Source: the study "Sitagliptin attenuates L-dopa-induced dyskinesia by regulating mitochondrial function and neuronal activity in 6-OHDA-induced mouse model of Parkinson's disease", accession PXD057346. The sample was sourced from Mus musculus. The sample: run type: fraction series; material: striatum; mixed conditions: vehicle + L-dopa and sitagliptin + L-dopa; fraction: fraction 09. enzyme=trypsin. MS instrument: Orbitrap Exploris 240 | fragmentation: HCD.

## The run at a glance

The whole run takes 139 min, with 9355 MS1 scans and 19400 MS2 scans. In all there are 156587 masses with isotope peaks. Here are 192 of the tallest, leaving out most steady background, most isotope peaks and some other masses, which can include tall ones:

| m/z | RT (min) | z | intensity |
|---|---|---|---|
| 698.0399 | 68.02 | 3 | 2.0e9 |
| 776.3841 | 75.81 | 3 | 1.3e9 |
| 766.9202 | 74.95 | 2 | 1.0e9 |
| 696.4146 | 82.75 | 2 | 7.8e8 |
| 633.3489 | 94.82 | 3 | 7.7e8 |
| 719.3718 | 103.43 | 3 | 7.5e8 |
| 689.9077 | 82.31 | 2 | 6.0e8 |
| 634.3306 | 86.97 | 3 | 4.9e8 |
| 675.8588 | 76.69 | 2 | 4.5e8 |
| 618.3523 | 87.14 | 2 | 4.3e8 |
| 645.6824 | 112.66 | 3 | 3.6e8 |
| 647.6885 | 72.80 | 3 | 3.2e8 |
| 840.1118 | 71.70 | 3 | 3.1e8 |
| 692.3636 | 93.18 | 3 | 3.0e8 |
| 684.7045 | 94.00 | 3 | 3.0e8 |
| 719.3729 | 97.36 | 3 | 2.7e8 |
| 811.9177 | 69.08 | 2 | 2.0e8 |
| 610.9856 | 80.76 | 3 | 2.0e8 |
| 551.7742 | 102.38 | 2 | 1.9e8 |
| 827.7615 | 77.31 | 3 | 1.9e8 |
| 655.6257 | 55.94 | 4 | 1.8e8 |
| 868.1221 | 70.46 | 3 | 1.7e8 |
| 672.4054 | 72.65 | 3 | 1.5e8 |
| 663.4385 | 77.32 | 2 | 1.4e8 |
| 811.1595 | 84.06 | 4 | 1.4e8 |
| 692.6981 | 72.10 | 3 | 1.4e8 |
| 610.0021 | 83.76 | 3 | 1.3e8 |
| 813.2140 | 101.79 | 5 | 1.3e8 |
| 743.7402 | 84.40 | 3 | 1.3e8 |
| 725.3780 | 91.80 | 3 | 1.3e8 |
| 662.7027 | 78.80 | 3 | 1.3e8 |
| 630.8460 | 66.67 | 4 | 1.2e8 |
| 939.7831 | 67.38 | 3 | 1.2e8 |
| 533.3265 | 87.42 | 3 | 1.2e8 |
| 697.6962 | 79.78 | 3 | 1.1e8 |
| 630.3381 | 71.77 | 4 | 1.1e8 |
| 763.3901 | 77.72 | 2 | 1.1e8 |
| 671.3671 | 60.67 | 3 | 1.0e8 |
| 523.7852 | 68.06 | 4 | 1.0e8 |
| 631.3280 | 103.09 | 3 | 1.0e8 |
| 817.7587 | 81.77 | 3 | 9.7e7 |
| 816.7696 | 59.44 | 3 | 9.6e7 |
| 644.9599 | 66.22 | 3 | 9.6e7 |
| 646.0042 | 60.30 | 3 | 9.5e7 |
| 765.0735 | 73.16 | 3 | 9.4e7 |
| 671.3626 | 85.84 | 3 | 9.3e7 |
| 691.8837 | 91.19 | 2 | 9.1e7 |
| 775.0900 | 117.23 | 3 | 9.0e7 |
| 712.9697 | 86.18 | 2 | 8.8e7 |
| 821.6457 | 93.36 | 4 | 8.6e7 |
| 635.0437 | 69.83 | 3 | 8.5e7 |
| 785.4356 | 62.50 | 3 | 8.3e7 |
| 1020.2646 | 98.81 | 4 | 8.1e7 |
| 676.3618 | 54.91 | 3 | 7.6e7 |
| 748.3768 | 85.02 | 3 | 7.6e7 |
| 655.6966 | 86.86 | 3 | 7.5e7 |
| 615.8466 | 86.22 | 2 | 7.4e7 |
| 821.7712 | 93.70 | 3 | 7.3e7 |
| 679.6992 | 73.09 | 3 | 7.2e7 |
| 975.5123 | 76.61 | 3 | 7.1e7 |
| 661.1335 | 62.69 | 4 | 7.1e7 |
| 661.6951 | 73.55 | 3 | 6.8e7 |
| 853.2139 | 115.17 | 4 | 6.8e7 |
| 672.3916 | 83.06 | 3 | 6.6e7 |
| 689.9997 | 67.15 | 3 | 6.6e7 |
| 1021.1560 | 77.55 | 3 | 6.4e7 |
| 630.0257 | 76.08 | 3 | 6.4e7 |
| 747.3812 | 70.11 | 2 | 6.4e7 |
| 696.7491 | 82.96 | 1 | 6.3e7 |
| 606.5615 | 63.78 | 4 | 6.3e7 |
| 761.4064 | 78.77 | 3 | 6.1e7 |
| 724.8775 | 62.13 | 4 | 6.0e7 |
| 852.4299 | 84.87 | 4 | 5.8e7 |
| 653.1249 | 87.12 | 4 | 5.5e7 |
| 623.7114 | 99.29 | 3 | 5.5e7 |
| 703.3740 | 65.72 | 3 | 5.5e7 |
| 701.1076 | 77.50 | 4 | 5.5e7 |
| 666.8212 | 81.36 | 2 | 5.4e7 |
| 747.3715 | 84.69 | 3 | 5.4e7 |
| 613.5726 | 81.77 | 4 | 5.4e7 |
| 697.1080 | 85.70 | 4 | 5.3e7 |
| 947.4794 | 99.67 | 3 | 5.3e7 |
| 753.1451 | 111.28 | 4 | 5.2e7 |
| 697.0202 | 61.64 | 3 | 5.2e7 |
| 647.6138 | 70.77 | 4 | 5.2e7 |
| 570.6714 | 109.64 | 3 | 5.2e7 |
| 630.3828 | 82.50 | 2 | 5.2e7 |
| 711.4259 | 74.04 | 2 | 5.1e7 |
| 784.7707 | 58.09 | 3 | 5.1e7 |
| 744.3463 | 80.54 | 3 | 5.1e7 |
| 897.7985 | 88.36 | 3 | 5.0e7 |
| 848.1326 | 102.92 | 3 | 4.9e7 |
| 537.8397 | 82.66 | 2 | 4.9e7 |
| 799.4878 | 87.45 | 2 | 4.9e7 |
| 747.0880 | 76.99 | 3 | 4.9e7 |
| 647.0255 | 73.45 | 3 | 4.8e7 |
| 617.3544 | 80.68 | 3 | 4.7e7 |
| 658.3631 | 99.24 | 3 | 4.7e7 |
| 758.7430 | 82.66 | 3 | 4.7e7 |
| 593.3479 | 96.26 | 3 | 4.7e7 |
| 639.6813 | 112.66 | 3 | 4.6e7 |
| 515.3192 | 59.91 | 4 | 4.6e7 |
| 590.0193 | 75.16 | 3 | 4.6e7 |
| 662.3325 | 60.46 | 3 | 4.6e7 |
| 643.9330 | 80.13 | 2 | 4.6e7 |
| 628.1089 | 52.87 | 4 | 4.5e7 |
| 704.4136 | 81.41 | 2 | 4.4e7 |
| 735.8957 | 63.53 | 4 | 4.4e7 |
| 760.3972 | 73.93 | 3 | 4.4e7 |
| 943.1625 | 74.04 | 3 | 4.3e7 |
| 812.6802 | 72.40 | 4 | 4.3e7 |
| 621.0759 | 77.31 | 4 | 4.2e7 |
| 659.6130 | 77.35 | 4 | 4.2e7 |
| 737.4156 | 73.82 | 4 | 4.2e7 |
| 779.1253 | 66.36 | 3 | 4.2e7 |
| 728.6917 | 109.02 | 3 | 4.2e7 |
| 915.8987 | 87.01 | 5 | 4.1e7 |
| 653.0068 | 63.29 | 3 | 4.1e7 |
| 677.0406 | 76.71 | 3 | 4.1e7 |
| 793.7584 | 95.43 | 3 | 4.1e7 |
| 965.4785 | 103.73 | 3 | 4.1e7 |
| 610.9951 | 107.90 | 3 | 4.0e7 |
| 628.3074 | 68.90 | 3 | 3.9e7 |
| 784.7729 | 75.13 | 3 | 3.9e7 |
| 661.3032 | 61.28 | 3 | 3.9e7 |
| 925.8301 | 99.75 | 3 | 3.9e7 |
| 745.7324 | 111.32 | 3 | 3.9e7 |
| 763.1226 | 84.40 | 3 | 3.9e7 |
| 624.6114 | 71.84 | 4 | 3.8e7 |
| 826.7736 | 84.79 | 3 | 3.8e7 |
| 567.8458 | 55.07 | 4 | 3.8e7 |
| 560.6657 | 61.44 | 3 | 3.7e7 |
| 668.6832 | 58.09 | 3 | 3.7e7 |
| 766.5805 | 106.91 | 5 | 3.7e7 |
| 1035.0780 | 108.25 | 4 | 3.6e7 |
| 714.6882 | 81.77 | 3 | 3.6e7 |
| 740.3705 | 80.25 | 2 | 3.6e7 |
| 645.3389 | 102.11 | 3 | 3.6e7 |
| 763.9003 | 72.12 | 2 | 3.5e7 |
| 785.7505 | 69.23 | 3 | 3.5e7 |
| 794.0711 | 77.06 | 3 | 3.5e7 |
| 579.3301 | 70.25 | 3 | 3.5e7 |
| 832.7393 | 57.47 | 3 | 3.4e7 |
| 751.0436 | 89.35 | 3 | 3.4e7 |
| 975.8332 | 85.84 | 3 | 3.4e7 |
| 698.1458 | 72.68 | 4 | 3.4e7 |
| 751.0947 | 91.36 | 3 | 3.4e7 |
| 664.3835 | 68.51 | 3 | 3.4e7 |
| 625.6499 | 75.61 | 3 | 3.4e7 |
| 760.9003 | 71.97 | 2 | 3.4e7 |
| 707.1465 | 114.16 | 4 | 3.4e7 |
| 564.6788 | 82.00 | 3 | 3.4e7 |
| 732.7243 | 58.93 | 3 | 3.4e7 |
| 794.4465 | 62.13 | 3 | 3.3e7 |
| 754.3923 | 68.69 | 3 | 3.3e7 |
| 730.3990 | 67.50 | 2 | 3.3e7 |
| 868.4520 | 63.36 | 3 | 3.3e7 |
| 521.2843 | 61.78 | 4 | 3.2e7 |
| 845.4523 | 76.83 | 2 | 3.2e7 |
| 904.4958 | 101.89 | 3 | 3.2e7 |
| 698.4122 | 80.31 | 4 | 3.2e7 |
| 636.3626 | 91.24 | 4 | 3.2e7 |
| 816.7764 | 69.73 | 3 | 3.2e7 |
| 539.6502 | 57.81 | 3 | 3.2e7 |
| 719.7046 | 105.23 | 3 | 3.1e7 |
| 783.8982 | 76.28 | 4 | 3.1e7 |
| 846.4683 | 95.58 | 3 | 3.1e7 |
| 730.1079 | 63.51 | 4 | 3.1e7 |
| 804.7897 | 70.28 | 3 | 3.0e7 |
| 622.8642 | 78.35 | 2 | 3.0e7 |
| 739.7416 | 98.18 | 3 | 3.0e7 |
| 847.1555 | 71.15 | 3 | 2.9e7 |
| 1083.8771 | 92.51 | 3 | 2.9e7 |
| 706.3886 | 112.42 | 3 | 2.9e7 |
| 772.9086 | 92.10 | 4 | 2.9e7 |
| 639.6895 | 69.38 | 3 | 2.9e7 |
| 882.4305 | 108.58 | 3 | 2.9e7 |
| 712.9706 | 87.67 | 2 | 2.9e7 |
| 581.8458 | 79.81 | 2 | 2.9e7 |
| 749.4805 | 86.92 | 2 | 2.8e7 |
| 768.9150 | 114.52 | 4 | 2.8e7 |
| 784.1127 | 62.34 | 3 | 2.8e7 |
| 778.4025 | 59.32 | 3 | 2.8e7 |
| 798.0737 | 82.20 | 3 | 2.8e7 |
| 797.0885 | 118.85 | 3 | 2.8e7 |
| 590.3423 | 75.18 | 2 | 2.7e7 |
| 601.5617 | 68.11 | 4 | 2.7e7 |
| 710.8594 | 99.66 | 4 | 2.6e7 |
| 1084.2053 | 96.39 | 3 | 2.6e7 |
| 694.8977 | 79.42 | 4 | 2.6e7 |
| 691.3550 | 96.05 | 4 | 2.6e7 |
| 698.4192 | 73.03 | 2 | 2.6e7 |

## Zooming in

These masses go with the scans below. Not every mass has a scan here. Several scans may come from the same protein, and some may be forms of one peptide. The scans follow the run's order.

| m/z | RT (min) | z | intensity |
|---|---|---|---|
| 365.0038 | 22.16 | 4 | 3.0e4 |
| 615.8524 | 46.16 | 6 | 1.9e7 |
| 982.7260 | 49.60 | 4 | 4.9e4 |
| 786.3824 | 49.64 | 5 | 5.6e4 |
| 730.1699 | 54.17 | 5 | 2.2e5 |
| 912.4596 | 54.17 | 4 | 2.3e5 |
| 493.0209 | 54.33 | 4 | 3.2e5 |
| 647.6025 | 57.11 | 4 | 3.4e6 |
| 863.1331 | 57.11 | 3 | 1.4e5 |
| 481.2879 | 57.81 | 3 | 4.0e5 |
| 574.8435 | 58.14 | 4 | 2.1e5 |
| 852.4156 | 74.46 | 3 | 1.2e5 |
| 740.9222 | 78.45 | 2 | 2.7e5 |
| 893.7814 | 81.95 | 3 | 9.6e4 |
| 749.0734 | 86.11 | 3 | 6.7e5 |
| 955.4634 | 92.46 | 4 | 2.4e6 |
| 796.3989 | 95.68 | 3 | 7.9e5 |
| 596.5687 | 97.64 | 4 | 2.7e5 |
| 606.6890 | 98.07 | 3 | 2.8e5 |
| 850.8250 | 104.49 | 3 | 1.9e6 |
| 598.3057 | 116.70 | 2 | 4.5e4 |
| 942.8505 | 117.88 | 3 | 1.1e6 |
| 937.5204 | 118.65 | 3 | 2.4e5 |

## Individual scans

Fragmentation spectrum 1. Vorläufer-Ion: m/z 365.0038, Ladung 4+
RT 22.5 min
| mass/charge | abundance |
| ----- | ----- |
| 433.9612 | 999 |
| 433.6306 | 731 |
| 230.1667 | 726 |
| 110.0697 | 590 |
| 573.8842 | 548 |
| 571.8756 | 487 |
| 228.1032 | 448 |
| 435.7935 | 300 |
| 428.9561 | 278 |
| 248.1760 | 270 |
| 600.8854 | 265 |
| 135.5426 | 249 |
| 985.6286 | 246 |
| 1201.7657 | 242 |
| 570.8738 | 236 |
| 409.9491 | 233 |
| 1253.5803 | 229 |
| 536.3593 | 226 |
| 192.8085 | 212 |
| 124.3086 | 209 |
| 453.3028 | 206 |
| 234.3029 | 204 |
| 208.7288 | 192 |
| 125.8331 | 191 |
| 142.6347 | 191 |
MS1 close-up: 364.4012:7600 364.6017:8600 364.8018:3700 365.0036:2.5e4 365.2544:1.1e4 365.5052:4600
Assigned peaks:
m/z 435.7935: y7^2
Shortlist:
- [TMT6plex]-K[TMT6plex]VRTIIIR - 0.35
Protein: Methylglutaconyl-CoA hydratase, mitochondrial (Auh, Q9JLZ3), if the peptide is right

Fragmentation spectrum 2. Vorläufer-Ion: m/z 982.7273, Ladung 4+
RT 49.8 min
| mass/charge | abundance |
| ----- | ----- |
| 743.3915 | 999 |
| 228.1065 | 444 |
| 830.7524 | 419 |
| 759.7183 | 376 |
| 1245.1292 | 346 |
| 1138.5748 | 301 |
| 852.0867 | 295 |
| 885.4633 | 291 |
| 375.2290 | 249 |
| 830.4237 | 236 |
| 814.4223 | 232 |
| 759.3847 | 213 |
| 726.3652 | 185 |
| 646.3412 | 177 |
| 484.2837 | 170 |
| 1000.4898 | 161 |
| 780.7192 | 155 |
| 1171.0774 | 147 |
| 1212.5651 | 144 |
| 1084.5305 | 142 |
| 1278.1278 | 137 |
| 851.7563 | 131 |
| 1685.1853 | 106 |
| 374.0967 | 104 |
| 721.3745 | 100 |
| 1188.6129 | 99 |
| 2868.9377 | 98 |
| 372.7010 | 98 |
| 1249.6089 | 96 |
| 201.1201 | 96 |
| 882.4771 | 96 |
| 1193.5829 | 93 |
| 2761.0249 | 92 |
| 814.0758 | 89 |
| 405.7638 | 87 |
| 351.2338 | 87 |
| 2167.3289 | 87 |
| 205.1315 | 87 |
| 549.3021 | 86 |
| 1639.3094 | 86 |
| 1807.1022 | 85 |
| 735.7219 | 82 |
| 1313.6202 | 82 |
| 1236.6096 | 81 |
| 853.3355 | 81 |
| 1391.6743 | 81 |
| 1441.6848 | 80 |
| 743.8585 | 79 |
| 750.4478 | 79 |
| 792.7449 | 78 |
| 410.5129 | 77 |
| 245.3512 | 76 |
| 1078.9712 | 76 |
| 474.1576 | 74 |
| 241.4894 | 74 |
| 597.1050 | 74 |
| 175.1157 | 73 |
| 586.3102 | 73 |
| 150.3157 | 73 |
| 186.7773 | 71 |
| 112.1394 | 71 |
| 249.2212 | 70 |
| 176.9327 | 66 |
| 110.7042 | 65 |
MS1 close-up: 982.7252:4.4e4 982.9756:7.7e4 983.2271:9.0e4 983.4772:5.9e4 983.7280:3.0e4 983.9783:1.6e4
Assigned peaks:
m/z 175.1157: y1
m/z 375.2290: y3
m/z 646.3412: y6
m/z 743.3915: y7
m/z 814.4223: y8
m/z 885.4633: y9
m/z 1000.4898: y10
m/z 351.2338: b2^2
m/z 484.2837: b4^2
m/z 743.8585: b8^2
m/z 780.7192: b17^3
m/z 851.7563: b19^3
m/z 726.3652: y7-17
m/z 1212.5651: y12-64
m/z 852.0867: b19^3 iso1
Shortlist:
- [TMT6plex]-K[TMT6plex]NHEEEM[Oxidation]NALRGQVGGDVNVEM[Oxidation]DAAPGVDLSR - 0.90
Protein: Keratin, type I cytoskeletal 14 (KRT14, P02533, Homo sapiens) (or a close relative), a common contaminant

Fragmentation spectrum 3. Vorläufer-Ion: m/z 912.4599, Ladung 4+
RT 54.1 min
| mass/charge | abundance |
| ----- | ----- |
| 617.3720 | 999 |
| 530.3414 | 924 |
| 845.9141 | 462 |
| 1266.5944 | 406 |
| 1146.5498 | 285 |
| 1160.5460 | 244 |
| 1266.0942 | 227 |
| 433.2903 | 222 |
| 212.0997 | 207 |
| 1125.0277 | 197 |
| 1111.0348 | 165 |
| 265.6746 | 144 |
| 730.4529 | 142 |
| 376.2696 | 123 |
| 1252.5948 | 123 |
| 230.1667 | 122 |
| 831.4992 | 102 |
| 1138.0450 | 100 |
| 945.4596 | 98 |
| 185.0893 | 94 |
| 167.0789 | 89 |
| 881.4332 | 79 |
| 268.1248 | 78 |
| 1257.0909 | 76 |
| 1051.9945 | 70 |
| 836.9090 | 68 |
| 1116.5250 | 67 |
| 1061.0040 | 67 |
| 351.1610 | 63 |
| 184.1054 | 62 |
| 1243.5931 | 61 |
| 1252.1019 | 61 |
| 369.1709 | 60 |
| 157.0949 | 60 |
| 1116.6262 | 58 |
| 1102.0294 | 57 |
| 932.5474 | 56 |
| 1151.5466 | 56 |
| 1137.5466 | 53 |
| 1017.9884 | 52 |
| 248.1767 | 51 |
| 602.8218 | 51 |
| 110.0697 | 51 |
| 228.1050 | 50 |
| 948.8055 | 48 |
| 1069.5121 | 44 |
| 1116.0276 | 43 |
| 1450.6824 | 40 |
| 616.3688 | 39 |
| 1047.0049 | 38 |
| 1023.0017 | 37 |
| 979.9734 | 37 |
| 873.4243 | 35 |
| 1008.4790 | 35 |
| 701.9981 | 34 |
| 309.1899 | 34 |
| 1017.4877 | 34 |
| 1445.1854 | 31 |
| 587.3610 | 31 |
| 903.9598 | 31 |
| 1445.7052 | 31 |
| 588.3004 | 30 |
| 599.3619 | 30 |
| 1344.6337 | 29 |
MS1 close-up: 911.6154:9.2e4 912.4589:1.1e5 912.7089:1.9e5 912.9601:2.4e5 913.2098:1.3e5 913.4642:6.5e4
Assigned peaks:
m/z 376.2696: y1
m/z 433.2903: y2
m/z 530.3414: y3
m/z 265.6746: y3^2
m/z 617.3720: y4
m/z 309.1899: y4^2
m/z 730.4529: y5
m/z 831.4992: y6
m/z 932.5474: y7
m/z 1116.6262: y9
m/z 845.9141: b14^2
m/z 881.4332: b15^2
m/z 945.4596: b16^2
m/z 1017.4877: b18^2
m/z 1061.0040: b19^2
m/z 1125.0277: b20^2
m/z 1160.5460: b21^2
m/z 1266.0942: b23^2
m/z 599.3619: y4-18
m/z 836.9090: b14-18^2
m/z 979.9734: b17-18^2
m/z 1008.4790: b18-18^2
m/z 1051.9945: b19-18^2
m/z 1116.0276: b20-18^2
m/z 1116.5250: b20-17^2
m/z 1151.5466: b21-18^2
m/z 1257.0909: b23-18^2
m/z 157.0949: internal PS-28
m/z 167.0789: internal PS-18
m/z 184.1054: internal PN-28
m/z 185.0893: internal PS
m/z 212.0997: internal PN
m/z 110.0697: immonium H
m/z 230.1667: cleaved tag
m/z 1017.9884: b18^2 iso1
m/z 1266.5944: b23^2 iso1
Shortlist:
- ELEDLVRREHANIDAQSGSQAPNPSTTISPGK[TMT6plex] - 0.90
Protein: NAD-dependent protein deacetylase sirtuin-2 (Sirt2, Q8VDQ8)

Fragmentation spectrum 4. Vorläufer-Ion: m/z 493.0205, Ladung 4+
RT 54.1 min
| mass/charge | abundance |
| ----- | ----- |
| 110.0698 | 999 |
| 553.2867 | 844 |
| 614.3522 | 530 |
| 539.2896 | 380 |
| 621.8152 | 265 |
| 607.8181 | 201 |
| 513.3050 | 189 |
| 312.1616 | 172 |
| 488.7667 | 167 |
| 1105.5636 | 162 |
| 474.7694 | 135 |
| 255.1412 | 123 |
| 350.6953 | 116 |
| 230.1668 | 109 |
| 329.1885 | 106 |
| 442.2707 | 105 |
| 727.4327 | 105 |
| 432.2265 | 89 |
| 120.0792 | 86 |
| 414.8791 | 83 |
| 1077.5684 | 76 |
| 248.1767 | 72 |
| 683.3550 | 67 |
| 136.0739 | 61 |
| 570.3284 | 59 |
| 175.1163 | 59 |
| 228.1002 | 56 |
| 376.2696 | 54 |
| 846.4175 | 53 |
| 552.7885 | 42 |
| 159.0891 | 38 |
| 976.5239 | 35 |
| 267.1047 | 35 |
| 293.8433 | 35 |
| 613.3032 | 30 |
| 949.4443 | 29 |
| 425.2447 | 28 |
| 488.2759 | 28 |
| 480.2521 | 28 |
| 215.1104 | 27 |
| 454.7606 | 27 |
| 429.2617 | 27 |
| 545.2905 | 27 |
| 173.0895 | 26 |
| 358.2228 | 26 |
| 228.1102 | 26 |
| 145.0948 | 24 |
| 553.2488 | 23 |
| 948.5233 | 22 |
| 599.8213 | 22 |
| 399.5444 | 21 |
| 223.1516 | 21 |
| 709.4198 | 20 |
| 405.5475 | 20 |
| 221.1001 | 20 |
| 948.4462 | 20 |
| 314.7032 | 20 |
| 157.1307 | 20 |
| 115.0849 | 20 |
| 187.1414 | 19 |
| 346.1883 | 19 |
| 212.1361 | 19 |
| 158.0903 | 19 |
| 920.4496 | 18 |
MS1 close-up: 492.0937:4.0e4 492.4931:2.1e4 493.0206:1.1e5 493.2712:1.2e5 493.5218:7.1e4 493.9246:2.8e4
Assigned peaks:
m/z 175.1163: y1
m/z 329.1885: y3
m/z 442.2707: y4
m/z 513.3050: y5
m/z 614.3522: y6
m/z 727.4327: y7
m/z 358.2228: b1
m/z 429.2617: b2
m/z 350.6953: b4^2
m/z 432.2265: b5^2
m/z 976.5239: b6
m/z 488.7667: b6^2
m/z 1105.5636: b7
m/z 553.2867: b7^2
m/z 621.8152: b8^2
m/z 414.8791: b8^3
m/z 158.0903: y1-17
m/z 255.1412: y2-17
m/z 312.1616: y3-17
m/z 425.2447: y4-17
m/z 709.4198: y7-18
m/z 683.3550: b4-17
m/z 846.4175: b5-17
m/z 480.2521: b6-17^2
m/z 613.3032: b8-17^2
m/z 1077.5684: a7
m/z 145.0948: internal TA-28
m/z 173.0895: internal TA
m/z 267.1047: internal EH
m/z 110.0698: immonium H
m/z 136.0739: immonium Y
m/z 230.1668: cleaved tag
Shortlist:
- [TMT6plex]-QARDYLEHITAIGPR - 0.99
Protein: Endoplasmic reticulum metallopeptidase 1 (Ermp1, Q3UVK0)

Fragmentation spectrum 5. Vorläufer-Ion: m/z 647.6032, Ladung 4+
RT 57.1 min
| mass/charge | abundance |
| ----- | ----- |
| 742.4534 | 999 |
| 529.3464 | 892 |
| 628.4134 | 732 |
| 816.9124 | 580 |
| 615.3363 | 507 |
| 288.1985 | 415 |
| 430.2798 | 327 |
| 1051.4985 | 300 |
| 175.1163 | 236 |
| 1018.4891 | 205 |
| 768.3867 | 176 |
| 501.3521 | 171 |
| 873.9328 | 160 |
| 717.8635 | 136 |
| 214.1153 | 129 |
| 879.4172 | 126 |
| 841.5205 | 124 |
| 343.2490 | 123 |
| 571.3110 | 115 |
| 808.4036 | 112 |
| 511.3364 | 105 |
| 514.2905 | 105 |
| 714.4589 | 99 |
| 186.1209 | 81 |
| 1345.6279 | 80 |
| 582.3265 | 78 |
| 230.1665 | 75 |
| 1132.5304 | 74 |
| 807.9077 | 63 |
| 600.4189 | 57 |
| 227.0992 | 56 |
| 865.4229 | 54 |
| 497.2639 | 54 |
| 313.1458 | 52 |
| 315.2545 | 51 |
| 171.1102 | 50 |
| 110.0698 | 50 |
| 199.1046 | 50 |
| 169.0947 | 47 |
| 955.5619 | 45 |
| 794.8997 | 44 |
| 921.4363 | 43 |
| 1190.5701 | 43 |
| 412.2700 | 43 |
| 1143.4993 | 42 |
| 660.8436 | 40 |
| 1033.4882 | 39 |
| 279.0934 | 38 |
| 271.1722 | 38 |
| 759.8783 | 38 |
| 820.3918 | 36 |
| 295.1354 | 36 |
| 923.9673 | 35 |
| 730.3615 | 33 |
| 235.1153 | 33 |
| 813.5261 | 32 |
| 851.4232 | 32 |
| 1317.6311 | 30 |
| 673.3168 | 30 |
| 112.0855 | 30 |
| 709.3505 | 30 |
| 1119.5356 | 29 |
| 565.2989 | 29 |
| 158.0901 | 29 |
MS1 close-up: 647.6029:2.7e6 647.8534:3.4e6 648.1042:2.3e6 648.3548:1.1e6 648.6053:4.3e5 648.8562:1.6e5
Assigned peaks:
m/z 175.1163: y1
m/z 288.1985: y2
m/z 514.2905: y4
m/z 615.3363: y5
m/z 730.3615: y6
m/z 1051.4985: y9
m/z 660.8436: y11^2
m/z 717.8635: y12^2
m/z 768.3867: y13^2
m/z 816.9124: y14^2
m/z 873.9328: y15^2
m/z 343.2490: b1
m/z 430.2798: b2
m/z 529.3464: b3
m/z 628.4134: b4
m/z 742.4534: b5
m/z 841.5205: b6
m/z 955.5619: b7
m/z 158.0901: y1-17
m/z 271.1722: y2-17
m/z 497.2639: y4-17
m/z 1033.4882: y9-18
m/z 1190.5701: y10-17
m/z 709.3505: y12-17^2
m/z 759.8783: y13-17^2
m/z 807.9077: y14-18^2
m/z 808.4036: y14-17^2
m/z 865.4229: y15-17^2
m/z 412.2700: b2-18
m/z 511.3364: b3-18
m/z 315.2545: a1
m/z 501.3521: a3
m/z 600.4189: a4
m/z 714.4589: a5
m/z 813.5261: a6
m/z 171.1102: internal PT-28
m/z 186.1209: internal VN-28
m/z 199.1046: internal PT
m/z 214.1153: internal VN
m/z 227.0992: internal PE
m/z 235.1153: internal PH
m/z 295.1354: internal NPT-18
m/z 313.1458: internal NPT
m/z 582.3265: internal PTNIR
m/z 110.0698: immonium H
m/z 112.0855: immonium R-17
m/z 230.1665: cleaved tag
Shortlist:
- [TMT6plex]-ISVVNVNPTNIRPHSDTPEIR - 0.99
Protein: Traf2 and NCK-interacting protein kinase (Tnik, P83510)

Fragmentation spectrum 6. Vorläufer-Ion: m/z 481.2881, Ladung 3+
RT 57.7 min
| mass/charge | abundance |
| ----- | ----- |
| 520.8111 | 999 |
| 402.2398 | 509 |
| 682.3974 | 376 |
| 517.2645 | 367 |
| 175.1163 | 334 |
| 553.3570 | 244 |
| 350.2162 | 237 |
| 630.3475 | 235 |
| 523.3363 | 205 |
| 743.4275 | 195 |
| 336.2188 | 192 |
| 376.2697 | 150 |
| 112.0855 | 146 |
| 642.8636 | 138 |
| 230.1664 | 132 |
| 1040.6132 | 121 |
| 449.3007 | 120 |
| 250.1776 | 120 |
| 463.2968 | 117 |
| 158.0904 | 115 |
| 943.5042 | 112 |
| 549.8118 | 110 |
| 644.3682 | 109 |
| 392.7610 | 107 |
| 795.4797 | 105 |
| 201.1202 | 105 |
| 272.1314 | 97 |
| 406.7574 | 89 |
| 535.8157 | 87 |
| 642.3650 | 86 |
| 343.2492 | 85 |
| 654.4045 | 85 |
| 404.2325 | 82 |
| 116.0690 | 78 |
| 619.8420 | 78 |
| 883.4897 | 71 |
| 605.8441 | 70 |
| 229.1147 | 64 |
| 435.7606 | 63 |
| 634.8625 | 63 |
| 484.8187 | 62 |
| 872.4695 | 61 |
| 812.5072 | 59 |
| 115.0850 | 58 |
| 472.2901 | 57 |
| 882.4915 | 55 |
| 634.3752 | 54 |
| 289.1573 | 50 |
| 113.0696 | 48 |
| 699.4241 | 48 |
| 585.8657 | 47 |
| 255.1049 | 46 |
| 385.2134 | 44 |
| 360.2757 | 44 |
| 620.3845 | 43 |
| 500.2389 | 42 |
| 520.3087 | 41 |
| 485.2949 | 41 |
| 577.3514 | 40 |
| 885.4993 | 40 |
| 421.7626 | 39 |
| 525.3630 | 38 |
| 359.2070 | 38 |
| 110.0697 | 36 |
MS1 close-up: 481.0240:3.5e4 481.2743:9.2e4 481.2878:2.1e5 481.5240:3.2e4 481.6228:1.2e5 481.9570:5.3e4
Assigned peaks:
m/z 175.1163: y1
m/z 289.1573: y2
m/z 402.2398: y3
m/z 517.2645: y4
m/z 630.3475: y5
m/z 743.4275: y6
m/z 872.4695: y7
m/z 943.5042: y8
m/z 343.2492: b1
m/z 250.1776: b2^2
m/z 699.4241: b4
m/z 350.2162: b4^2
m/z 812.5072: b5
m/z 406.7574: b5^2
m/z 463.2968: b6^2
m/z 1040.6132: b7
m/z 520.8111: b7^2
m/z 577.3514: b8^2
m/z 634.3752: b9^2
m/z 158.0904: y1-17
m/z 272.1314: y2-17
m/z 385.2134: y3-17
m/z 500.2389: y4-17
m/z 553.3570: b3-17
m/z 682.3974: b4-17
m/z 795.4797: b5-17
m/z 201.1202: internal LD-28
m/z 229.1147: internal LD
m/z 112.0855: immonium R-17
m/z 230.1664: cleaved tag
Shortlist:
- [TMT6plex]-LRAELLDLNR - 0.99
Protein: Myogenesis-regulating glycosidase (Myorg, Q69ZQ1)

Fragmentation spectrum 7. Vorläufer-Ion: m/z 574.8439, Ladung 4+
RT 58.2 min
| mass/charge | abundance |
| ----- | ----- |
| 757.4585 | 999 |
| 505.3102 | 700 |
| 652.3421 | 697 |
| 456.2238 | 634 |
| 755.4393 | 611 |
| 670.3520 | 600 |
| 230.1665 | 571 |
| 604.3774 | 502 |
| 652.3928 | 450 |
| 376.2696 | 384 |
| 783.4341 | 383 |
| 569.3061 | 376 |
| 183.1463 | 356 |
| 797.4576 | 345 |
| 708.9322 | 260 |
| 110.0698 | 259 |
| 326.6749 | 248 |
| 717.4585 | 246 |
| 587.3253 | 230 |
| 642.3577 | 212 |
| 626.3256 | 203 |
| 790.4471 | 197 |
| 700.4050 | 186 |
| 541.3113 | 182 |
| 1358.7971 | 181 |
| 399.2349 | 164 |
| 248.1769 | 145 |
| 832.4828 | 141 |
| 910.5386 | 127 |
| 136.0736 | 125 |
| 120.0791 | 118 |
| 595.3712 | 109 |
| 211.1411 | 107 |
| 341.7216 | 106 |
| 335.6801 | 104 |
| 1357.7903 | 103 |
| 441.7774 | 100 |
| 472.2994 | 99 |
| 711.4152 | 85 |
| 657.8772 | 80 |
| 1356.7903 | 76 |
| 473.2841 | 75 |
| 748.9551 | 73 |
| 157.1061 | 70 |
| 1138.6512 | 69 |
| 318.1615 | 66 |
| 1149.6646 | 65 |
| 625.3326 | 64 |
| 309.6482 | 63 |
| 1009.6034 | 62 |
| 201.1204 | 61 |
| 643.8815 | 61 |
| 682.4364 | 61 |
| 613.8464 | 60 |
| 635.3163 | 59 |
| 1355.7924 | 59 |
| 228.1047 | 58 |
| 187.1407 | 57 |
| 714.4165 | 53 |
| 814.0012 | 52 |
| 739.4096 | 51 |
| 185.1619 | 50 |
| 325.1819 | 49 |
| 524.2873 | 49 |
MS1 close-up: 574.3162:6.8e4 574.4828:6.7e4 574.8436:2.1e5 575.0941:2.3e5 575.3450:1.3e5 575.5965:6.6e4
Assigned peaks:
m/z 376.2696: y1
m/z 505.3102: y2
m/z 604.3774: y3
m/z 717.4585: y4
m/z 832.4828: y5
m/z 595.3712: y6^2
m/z 652.3928: y7^2
m/z 708.9322: y8^2
m/z 757.4585: y9^2
m/z 814.0012: y10^2
m/z 456.2238: b4
m/z 569.3061: b5
m/z 670.3520: b6
m/z 335.6801: b6^2
m/z 783.4341: b7
m/z 790.4471: b12^2
m/z 643.8815: y7-17^2
m/z 652.3421: b6-18
m/z 326.6749: b6-18^2
m/z 541.3113: a5
m/z 642.3577: a6
m/z 755.4393: a7
m/z 183.1463: internal LP-28
m/z 211.1411: internal LP
m/z 325.1819: internal PLN
m/z 472.2994: internal NK[TMT6plex]
m/z 473.2841: internal K[TMT6plex]D
m/z 587.3253: internal NK[TMT6plex]D
m/z 682.4364: internal PLNK[TMT6plex]
m/z 700.4050: internal LNK[TMT6plex]D
m/z 797.4576: internal PLNK[TMT6plex]D
m/z 910.5386: internal PLNK[TMT6plex]DL
m/z 230.1665: cleaved tag
Shortlist:
- RQGNLTLPLNK[TMT6plex]DLVEK[TMT6plex] - 0.99
Protein: NAD kinase 2, mitochondrial (Nadk2, Q8C5H8)

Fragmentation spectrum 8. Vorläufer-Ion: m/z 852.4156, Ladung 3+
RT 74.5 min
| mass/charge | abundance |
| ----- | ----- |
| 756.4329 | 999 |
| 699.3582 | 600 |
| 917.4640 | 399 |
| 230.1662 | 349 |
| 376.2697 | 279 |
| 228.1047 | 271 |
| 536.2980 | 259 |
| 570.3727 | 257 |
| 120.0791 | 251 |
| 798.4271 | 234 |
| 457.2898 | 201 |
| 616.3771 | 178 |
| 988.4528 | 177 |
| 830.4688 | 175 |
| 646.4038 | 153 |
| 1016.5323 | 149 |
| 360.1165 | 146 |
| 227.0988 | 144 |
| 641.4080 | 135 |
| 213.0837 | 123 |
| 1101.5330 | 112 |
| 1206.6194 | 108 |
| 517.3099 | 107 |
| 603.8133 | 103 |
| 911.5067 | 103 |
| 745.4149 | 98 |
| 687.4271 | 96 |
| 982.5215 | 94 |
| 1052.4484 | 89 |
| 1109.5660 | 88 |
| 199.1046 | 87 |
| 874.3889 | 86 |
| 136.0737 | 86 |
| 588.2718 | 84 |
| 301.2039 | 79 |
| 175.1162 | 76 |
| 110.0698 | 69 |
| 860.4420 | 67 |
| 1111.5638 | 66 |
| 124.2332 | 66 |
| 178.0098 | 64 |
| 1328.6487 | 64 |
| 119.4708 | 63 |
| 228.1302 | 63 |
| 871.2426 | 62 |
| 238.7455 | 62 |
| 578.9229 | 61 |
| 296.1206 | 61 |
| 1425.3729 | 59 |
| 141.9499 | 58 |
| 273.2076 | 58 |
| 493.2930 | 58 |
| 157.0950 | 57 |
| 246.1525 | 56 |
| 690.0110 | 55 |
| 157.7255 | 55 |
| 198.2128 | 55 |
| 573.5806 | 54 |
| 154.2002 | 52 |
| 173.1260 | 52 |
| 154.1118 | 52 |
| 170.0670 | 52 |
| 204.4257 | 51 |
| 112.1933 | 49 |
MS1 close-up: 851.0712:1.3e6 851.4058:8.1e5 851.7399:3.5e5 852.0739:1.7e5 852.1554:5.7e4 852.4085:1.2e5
Assigned peaks:
m/z 175.1162: y1
m/z 1052.4484: y9
m/z 517.3099: b3
m/z 616.3771: b4
m/z 745.4149: b5
m/z 860.4420: b6
m/z 917.4640: b7
m/z 1016.5323: b8
m/z 988.4528: y9-64
m/z 1101.5330: y10-64
m/z 230.1662: cleaved tag
Shortlist:
- [TMT6plex]-SSIVEDGVM[Oxidation]VQITAENM[Oxidation]DSLR - 0.90
Protein: Zinc finger FYVE domain-containing protein (Zfyve9, A2A8R0)

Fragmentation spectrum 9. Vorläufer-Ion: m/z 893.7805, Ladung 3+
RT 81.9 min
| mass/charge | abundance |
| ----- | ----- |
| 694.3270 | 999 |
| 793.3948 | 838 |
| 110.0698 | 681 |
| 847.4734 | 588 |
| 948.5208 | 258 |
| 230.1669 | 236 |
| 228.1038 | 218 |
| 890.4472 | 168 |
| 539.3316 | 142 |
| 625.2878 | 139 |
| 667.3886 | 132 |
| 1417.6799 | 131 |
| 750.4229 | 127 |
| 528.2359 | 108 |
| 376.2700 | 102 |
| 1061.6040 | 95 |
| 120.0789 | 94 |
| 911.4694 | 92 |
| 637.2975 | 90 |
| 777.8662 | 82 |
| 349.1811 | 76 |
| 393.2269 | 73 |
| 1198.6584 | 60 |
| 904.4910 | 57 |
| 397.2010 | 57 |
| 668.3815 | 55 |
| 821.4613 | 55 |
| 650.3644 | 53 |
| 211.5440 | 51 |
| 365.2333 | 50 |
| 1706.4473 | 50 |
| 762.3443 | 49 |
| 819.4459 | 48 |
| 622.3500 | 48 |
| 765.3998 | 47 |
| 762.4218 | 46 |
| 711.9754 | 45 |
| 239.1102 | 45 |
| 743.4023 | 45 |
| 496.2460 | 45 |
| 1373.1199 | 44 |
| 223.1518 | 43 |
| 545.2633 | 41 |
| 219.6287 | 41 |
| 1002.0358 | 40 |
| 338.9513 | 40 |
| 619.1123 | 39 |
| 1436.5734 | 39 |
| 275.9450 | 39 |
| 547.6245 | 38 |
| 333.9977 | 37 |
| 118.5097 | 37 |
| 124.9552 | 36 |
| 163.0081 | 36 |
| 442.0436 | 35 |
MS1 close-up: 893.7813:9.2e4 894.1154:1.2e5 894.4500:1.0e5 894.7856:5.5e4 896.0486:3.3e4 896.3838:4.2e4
Assigned peaks:
m/z 376.2700: y1
m/z 539.3316: y2
m/z 667.3886: y3
m/z 911.4694: y5
m/z 393.2269: b1
m/z 694.3270: b3
m/z 793.3948: b4
m/z 890.4472: b5
m/z 1417.6799: b10
m/z 777.8662: b11^2
m/z 650.3644: y3-17
m/z 750.4229: y4-64
m/z 847.4734: y5-64
m/z 948.5208: y6-64
m/z 1061.6040: y7-64
m/z 1198.6584: y8-64
m/z 365.2333: a1
m/z 765.3998: a4
m/z 349.1811: internal PPPG
m/z 496.2460: internal PPPGF
m/z 528.2359: internal PPGFE
m/z 625.2878: internal PPPGFE
m/z 110.0698: immonium H
m/z 120.0789: immonium F
m/z 230.1669: cleaved tag
Shortlist:
- [TMT6plex]-YWDVPPPGFEHITPM[Oxidation]QYK[TMT6plex] - 0.99
Protein: Splicing factor U2AF 65 kDa subunit (U2af2, P26369)

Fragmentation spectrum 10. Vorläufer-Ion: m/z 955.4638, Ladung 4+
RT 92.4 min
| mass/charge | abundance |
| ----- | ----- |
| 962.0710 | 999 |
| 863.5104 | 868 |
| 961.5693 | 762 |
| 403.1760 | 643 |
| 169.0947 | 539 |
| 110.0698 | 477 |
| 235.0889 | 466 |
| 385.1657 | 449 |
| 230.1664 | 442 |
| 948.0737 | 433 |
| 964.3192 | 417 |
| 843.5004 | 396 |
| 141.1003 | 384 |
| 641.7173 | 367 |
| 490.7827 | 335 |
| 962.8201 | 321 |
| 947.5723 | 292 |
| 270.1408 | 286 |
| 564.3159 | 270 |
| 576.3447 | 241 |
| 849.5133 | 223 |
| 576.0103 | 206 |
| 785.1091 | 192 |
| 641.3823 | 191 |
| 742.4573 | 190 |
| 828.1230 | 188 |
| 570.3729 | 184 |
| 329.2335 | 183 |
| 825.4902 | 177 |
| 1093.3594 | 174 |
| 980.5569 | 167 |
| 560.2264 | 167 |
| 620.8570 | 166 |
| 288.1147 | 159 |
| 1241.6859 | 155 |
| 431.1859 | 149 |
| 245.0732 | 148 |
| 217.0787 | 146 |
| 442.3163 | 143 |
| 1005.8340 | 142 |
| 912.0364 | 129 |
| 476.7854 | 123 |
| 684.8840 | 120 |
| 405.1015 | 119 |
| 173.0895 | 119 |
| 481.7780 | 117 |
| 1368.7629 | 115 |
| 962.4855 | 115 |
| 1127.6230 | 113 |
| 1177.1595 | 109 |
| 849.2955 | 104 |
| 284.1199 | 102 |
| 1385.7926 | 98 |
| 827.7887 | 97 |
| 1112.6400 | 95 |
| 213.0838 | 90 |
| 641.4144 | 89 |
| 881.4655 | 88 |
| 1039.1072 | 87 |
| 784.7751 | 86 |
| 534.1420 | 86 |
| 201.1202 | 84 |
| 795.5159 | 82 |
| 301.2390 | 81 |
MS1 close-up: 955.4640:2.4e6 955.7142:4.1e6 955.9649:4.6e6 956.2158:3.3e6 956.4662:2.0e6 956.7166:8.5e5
Assigned peaks:
m/z 235.0889: y2
m/z 403.1760: y4
m/z 329.2335: b1
m/z 442.3163: b2
m/z 570.3729: b3
m/z 641.4144: b4
m/z 742.4573: b5
m/z 843.5004: b6
m/z 980.5569: b7
m/z 490.7827: b7^2
m/z 1127.6230: b8
m/z 564.3159: b8^2
m/z 620.8570: b9^2
m/z 1368.7629: b10
m/z 684.8840: b10^2
m/z 863.5104: b11^2
m/z 576.0103: b11^3
m/z 912.0364: b12^2
m/z 961.5693: b13^2
m/z 641.3823: b13^3
m/z 784.7751: b17^3
m/z 827.7887: b18^3
m/z 962.4855: b21^3
m/z 217.0787: y2-18
m/z 288.1147: y3-18
m/z 385.1657: y4-18
m/z 825.4902: b6-18
m/z 481.7780: b7-18^2
m/z 301.2390: a1
m/z 141.1003: internal PA-28
m/z 169.0947: internal PA
m/z 173.0895: internal AT
m/z 201.1202: internal VT
m/z 213.0838: internal DP
m/z 245.0732: internal ED
m/z 270.1408: internal PAT
m/z 284.1199: internal DPA
m/z 405.1015: internal C[Carbamidomethyl]ED
m/z 431.1859: internal PGFE
m/z 534.1420: internal EC[Carbamidomethyl]ED
m/z 560.2264: internal PGFEE
m/z 110.0698: immonium H
m/z 230.1664: cleaved tag
m/z 576.3447: b11^3 iso1
m/z 641.7173: b13^3 iso1
m/z 785.1091: b17^3 iso1
m/z 828.1230: b18^3 iso1
m/z 962.0710: b13^2 iso1
m/z 962.8201: b21^3 iso1
Shortlist:
- [TMT6plex]-VIQATTHFLQK[TMT6plex]PVPGFEEC[Carbamidomethyl]EDEVTSDPATD - 0.99
Protein: Protein farnesyltransferase subunit beta (Fntb, Q8K2I1)

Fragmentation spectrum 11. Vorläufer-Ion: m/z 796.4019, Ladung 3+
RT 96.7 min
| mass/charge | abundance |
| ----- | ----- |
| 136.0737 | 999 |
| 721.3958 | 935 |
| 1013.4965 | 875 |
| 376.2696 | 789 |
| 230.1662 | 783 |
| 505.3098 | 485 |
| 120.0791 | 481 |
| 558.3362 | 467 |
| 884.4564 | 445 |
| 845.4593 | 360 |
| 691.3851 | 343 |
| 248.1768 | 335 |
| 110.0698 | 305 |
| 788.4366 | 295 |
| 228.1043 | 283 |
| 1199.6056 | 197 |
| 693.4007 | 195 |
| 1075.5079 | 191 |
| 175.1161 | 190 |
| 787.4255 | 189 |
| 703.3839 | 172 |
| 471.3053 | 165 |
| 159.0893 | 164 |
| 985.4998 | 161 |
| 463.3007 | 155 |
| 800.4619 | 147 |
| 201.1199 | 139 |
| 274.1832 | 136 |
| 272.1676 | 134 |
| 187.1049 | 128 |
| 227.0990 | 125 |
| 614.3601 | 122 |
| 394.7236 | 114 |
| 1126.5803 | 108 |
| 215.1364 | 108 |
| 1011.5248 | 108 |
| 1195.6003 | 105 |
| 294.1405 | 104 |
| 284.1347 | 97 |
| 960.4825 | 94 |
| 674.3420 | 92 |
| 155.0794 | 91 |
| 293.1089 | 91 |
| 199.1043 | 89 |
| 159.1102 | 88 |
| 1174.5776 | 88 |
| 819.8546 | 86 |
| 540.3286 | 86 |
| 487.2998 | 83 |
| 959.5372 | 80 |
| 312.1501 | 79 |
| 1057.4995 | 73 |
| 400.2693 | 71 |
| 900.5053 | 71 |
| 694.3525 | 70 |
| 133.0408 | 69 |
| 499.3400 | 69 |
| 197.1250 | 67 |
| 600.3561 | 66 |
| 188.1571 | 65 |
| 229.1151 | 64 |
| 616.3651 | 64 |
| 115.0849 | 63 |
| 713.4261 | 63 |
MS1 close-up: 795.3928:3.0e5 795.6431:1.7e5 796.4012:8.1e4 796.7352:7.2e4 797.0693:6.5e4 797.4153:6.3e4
Assigned peaks:
m/z 376.2696: y1
m/z 505.3098: y2
m/z 691.3851: y3
m/z 788.4366: y4
m/z 394.7236: y4^2
m/z 845.4593: y5
m/z 960.4825: y6
m/z 1075.5079: y7
m/z 1174.5776: y8
m/z 400.2693: b2
m/z 471.3053: b3
m/z 558.3362: b4
m/z 721.3958: b5
m/z 884.4564: b6
m/z 1013.4965: b7
m/z 1126.5803: b8
m/z 487.2998: y2-18
m/z 1057.4995: y7-18
m/z 540.3286: b4-18
m/z 703.3839: b5-18
m/z 1195.6003: b9-18
m/z 693.4007: a5
m/z 985.4998: a7
m/z 155.0794: internal GP
m/z 159.1102: internal SV-28
m/z 187.1049: internal SV
m/z 201.1199: internal IS
m/z 284.1347: internal PW
m/z 293.1089: internal YE
m/z 136.0737: immonium Y
m/z 159.0893: immonium W
m/z 230.1662: cleaved tag
Shortlist:
- [TMT6plex]-GLASYYEISVDDGPWEK[TMT6plex] - 0.99
Protein: NAD kinase 2, mitochondrial (Nadk2, Q8C5H8)
Likely interfering peptide: [TMT6plex]-SLEDLIFQSLPENASHK[TMT6plex], 3+, precursor 796.10. Ions: y3 600.3561, b4 674.3420, b5 787.4255, b6 900.5053, y7 1011.5248

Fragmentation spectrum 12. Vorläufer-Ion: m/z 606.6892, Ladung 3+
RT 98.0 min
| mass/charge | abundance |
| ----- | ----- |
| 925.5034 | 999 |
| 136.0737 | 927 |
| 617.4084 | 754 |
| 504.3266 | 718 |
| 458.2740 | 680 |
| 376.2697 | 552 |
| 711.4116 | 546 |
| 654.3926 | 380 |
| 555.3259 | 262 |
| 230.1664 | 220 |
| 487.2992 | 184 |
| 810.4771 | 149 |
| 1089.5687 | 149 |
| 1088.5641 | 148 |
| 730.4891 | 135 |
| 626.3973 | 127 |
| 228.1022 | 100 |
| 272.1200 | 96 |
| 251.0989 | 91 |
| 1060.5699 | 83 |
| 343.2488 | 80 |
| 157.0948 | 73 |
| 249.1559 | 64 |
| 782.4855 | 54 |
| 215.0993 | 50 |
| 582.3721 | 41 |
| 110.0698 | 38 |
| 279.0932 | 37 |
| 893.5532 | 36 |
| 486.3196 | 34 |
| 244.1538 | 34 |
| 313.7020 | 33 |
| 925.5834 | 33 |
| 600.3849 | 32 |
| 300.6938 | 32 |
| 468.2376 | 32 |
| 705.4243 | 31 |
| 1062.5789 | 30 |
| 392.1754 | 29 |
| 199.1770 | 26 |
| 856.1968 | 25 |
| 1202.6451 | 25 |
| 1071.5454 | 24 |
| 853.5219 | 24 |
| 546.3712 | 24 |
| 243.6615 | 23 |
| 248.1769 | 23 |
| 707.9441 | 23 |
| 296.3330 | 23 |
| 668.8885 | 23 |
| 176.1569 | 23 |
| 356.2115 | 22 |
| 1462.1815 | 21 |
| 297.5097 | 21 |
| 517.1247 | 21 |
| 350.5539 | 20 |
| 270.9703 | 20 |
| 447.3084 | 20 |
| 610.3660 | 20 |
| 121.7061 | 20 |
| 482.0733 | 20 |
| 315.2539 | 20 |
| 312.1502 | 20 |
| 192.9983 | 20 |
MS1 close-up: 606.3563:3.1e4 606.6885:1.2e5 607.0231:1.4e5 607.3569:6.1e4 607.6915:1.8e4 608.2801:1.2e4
Assigned peaks:
m/z 376.2697: y1
m/z 504.3266: y2
m/z 617.4084: y3
m/z 730.4891: y4
m/z 893.5532: y5
m/z 343.2488: b1
m/z 458.2740: b2
m/z 555.3259: b3
m/z 654.3926: b4
m/z 711.4116: b5
m/z 810.4771: b6
m/z 925.5034: b7
m/z 1088.5641: b8
m/z 486.3196: y2-18
m/z 487.2992: y2-17
m/z 244.1538: y2-17^2
m/z 600.3849: y3-17
m/z 300.6938: y3-17^2
m/z 315.2539: a1
m/z 626.3973: a4
m/z 782.4855: a6
m/z 1060.5699: a8
m/z 157.0948: internal VG
m/z 215.0993: internal VD
m/z 251.0989: internal DY-28
m/z 272.1200: internal GVD
m/z 279.0932: internal DY
m/z 312.1502: internal DPV
m/z 392.1754: internal DYI
m/z 468.2376: internal PVGVD
m/z 136.0737: immonium Y
m/z 230.1664: cleaved tag
m/z 1089.5687: b8 iso1
Shortlist:
- [TMT6plex]-IDPVGVDYILQK[TMT6plex] - 0.99
Protein: Bridge-like lipid transfer protein family member 1 (Bltp1, A2AAE1)

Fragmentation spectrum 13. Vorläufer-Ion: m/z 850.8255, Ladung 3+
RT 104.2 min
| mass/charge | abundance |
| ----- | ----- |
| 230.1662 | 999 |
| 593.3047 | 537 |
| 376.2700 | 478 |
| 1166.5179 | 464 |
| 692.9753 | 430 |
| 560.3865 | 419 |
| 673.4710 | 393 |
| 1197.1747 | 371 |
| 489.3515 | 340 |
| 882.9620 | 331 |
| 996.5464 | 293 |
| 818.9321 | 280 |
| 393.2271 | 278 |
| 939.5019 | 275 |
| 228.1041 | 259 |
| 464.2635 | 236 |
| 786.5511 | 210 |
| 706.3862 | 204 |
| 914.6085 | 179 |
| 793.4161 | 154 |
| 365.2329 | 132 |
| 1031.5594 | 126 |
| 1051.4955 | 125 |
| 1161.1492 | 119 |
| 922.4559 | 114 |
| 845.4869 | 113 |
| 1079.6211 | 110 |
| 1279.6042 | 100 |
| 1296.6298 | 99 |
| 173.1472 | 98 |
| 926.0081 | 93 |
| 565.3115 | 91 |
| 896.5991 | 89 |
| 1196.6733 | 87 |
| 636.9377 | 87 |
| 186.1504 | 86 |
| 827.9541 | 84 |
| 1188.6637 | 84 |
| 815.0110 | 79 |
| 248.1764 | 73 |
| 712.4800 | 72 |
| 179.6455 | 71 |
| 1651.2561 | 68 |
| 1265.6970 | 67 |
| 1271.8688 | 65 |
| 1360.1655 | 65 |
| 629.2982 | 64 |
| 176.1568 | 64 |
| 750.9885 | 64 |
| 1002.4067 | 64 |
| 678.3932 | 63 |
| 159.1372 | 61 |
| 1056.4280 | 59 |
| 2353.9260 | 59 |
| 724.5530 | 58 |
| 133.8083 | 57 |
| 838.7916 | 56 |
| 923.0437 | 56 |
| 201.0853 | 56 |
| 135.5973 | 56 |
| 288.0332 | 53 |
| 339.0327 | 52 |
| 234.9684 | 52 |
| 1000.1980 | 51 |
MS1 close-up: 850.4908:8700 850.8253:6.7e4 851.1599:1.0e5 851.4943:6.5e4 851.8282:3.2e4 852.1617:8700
Assigned peaks:
m/z 376.2700: y1
m/z 489.3515: y2
m/z 560.3865: y3
m/z 673.4710: y4
m/z 786.5511: y5
m/z 914.6085: y6
m/z 1271.8688: y7
m/z 692.9753: y8^2
m/z 815.0110: y10^2
m/z 923.0437: y12^2
m/z 1079.6211: y15^2
m/z 393.2271: b1
m/z 464.2635: b2
m/z 593.3047: b3
m/z 706.3862: b4
m/z 793.4161: b5
m/z 922.4559: b6
m/z 1051.4955: b7
m/z 1166.5179: b8
m/z 1279.6042: b9
m/z 818.9321: b10^2
m/z 882.9620: b11^2
m/z 939.5019: b12^2
m/z 1031.5594: b14^2
m/z 365.2329: a1
m/z 565.3115: a3
m/z 678.3932: a4
m/z 201.0853: internal AE
m/z 712.4800: internal LK[TMT6plex]QL
m/z 230.1662: cleaved tag
Shortlist:
- [TMT6plex]-YAELSEEDLK[TMT6plex]QLLALK[TMT6plex] - 0.99
Protein: NAD kinase 2, mitochondrial (Nadk2, Q8C5H8)

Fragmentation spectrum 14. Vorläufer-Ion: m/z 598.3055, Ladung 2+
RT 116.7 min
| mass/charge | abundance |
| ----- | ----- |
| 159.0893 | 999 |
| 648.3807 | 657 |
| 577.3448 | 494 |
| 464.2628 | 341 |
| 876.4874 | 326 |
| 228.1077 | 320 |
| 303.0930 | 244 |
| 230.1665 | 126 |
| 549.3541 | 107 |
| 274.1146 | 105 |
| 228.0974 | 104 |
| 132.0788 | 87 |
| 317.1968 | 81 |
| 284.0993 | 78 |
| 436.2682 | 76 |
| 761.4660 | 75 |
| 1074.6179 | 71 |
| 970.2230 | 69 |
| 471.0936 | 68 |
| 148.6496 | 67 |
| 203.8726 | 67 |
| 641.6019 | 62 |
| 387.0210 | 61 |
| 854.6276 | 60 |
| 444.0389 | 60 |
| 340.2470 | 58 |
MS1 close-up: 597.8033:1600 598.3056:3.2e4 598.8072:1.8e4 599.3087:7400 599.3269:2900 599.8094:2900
Assigned peaks: none
Shortlist: no confident match

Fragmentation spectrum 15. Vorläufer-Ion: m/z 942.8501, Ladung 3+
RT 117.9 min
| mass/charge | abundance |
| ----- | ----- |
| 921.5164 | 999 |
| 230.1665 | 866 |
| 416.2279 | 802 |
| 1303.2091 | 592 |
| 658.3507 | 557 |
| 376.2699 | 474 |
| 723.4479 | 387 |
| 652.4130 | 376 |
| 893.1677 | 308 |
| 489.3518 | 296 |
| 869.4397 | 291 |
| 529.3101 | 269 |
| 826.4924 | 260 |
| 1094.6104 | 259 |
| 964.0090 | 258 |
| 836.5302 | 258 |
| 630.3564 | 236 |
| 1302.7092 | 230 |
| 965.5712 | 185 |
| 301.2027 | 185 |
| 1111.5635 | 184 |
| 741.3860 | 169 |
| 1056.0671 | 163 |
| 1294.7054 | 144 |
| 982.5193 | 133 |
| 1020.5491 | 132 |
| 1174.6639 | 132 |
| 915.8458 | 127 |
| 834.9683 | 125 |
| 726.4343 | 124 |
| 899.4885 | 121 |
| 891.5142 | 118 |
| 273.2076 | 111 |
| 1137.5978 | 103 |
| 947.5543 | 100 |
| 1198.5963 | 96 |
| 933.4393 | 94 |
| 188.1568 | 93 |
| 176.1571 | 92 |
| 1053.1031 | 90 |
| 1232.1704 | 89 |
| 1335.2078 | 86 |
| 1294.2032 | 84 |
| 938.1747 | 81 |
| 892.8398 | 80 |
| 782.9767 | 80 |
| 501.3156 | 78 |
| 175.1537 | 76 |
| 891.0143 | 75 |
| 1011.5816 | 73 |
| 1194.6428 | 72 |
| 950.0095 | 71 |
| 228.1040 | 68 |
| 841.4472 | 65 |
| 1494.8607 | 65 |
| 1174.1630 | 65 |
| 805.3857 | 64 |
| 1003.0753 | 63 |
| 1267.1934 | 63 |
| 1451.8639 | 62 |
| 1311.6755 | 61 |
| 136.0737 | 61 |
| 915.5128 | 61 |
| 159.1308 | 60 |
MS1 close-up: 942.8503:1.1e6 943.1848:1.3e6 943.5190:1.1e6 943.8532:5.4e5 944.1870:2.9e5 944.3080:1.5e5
Assigned peaks:
m/z 376.2699: y1
m/z 489.3518: y2
m/z 652.4130: y3
m/z 723.4479: y4
m/z 836.5302: y5
m/z 965.5712: y6
m/z 1094.6104: y7
m/z 1451.8639: y8
m/z 726.4343: y8^2
m/z 782.9767: y9^2
m/z 826.4924: y10^2
m/z 891.0143: y11^2
m/z 947.5543: y12^2
m/z 1011.5816: y13^2
m/z 301.2027: b1
m/z 416.2279: b2
m/z 529.3101: b3
m/z 658.3507: b4
m/z 805.3857: b5
m/z 933.4393: b6
m/z 1003.0753: y13-17^2
m/z 741.3860: b5-64
m/z 869.4397: b6-64
m/z 982.5193: b7-64
m/z 1111.5635: b8-64
m/z 1198.5963: b9-64
m/z 1311.6755: b10-64
m/z 273.2076: a1
m/z 501.3156: a3
m/z 630.3564: a4
m/z 921.5164: precursor-64^3
m/z 136.0737: immonium Y
m/z 230.1665: cleaved tag
m/z 891.5142: y11^2 iso1
Shortlist:
- [TMT6plex]-ADLEM[Oxidation]QIESLK[TMT6plex]EELAYLK[TMT6plex] - 0.99
Protein: Keratin, type I cytoskeletal 14 (KRT14, P02533, Homo sapiens) (or a close relative), a common contaminant

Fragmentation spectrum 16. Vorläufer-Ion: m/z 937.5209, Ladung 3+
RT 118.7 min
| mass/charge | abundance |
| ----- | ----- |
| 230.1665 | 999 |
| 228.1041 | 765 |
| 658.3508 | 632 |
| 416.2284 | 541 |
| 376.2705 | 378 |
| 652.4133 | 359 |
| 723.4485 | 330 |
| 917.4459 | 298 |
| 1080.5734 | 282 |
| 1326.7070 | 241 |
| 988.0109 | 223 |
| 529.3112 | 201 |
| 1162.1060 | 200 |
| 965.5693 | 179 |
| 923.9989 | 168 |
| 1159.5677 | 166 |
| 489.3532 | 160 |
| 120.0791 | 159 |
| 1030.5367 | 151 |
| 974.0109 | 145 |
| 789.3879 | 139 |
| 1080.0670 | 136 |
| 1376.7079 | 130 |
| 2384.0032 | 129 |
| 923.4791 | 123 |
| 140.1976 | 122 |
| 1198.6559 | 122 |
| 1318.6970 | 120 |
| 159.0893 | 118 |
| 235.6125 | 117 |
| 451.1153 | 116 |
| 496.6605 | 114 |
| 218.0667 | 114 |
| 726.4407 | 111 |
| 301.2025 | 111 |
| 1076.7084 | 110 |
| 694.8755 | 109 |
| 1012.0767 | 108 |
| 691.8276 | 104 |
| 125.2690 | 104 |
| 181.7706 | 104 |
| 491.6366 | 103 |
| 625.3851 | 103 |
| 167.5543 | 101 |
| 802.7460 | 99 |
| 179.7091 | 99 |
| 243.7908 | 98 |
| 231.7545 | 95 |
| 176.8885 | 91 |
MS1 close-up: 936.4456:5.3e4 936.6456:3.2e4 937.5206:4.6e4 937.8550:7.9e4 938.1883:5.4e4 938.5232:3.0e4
Compared with scan 15, this peptide measures about 15.99 Da lighter. The peaks in common include that scan's b3, b4, y1, y2, y3, y4, y6 and y8^2. Shifted by that mass: scan 15's b5 to 789.3879, b6 to 917.4459.
Assigned peaks:
m/z 376.2705: y1
m/z 489.3532: y2
m/z 652.4133: y3
m/z 723.4485: y4
m/z 965.5693: y6
m/z 726.4407: y8^2
m/z 301.2025: b1
m/z 416.2284: b2
m/z 529.3112: b3
m/z 658.3508: b4
m/z 789.3879: b5
m/z 917.4459: b6
m/z 1030.5367: b7
m/z 1159.5677: b8
m/z 988.0109: b13^2
m/z 1080.0670: b15^2
m/z 230.1665: cleaved tag
m/z 1080.5734: b15^2 iso1
Shortlist:
- [TMT6plex]-ADLEMQIESLK[TMT6plex]EELAYLK[TMT6plex] - 0.99
Protein: Keratin, type I cytoskeletal 14 (KRT14, P02533, Homo sapiens) (or a close relative), a common contaminant

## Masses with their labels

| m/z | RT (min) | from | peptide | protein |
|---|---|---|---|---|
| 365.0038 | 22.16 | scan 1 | [TMT6plex]-K[TMT6plex]VRTIIIR (only a guess) | Auh, if the peptide is right |
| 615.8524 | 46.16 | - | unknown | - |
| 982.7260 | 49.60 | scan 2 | [TMT6plex]-K[TMT6plex]NHEEEM[Oxidation]NALRGQVGGDVNVEM[Oxidation]DAAPGVDLSR | KRT14 of Homo sapiens (or a close relative), a contaminant |
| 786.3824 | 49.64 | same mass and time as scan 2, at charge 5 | [TMT6plex]-K[TMT6plex]NHEEEM[Oxidation]NALRGQVGGDVNVEM[Oxidation]DAAPGVDLSR | KRT14 of Homo sapiens (or a close relative), a contaminant |
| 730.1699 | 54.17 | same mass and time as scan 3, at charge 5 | ELEDLVRREHANIDAQSGSQAPNPSTTISPGK[TMT6plex] | Sirt2 |
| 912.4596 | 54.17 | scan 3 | ELEDLVRREHANIDAQSGSQAPNPSTTISPGK[TMT6plex] | Sirt2 |
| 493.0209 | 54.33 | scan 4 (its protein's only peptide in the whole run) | [TMT6plex]-QARDYLEHITAIGPR | Ermp1 (rests on one peptide) |
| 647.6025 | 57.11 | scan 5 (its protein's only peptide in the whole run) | [TMT6plex]-ISVVNVNPTNIRPHSDTPEIR | Tnik (rests on one peptide) |
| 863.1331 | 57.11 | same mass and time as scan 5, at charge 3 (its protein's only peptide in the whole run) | [TMT6plex]-ISVVNVNPTNIRPHSDTPEIR | Tnik (rests on one peptide) |
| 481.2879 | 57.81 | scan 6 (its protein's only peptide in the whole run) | [TMT6plex]-LRAELLDLNR | Myorg (rests on one peptide) |
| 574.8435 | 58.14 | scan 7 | RQGNLTLPLNK[TMT6plex]DLVEK[TMT6plex] | Nadk2 |
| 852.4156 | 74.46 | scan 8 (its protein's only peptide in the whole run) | [TMT6plex]-SSIVEDGVM[Oxidation]VQITAENM[Oxidation]DSLR | Zfyve9 (rests on one peptide) |
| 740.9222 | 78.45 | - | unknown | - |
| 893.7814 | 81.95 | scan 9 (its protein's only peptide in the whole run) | [TMT6plex]-YWDVPPPGFEHITPM[Oxidation]QYK[TMT6plex] | U2af2 (rests on one peptide) |
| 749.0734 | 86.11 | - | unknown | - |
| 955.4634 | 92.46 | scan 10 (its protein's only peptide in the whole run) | [TMT6plex]-VIQATTHFLQK[TMT6plex]PVPGFEEC[Carbamidomethyl]EDEVTSDPATD | Fntb (rests on one peptide) |
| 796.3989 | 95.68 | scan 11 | [TMT6plex]-GLASYYEISVDDGPWEK[TMT6plex] | Nadk2 |
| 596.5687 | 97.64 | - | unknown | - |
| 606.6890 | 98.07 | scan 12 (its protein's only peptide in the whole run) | [TMT6plex]-IDPVGVDYILQK[TMT6plex] | Bltp1 (rests on one peptide) |
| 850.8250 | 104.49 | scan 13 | [TMT6plex]-YAELSEEDLK[TMT6plex]QLLALK[TMT6plex] | Nadk2 |
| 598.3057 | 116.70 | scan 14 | unknown | - |
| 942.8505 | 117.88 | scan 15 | [TMT6plex]-ADLEM[Oxidation]QIESLK[TMT6plex]EELAYLK[TMT6plex] | KRT14 of Homo sapiens (or a close relative), a contaminant |
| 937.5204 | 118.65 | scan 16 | [TMT6plex]-ADLEMQIESLK[TMT6plex]EELAYLK[TMT6plex] | KRT14 of Homo sapiens (or a close relative), a contaminant |

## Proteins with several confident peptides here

- Scans 2, 15 and 16: 2 peptides of Keratin, type I cytoskeletal 14 (KRT14, P02533, Homo sapiens), a common contaminant. These scans cover residues 233-282 of its 472 residues.
- Scans 7, 11 and 13: 3 peptides of NAD kinase 2, mitochondrial (Nadk2, Q8C5H8). These scans cover residues 77-92, 296-312 and 350-365 of its 452 residues.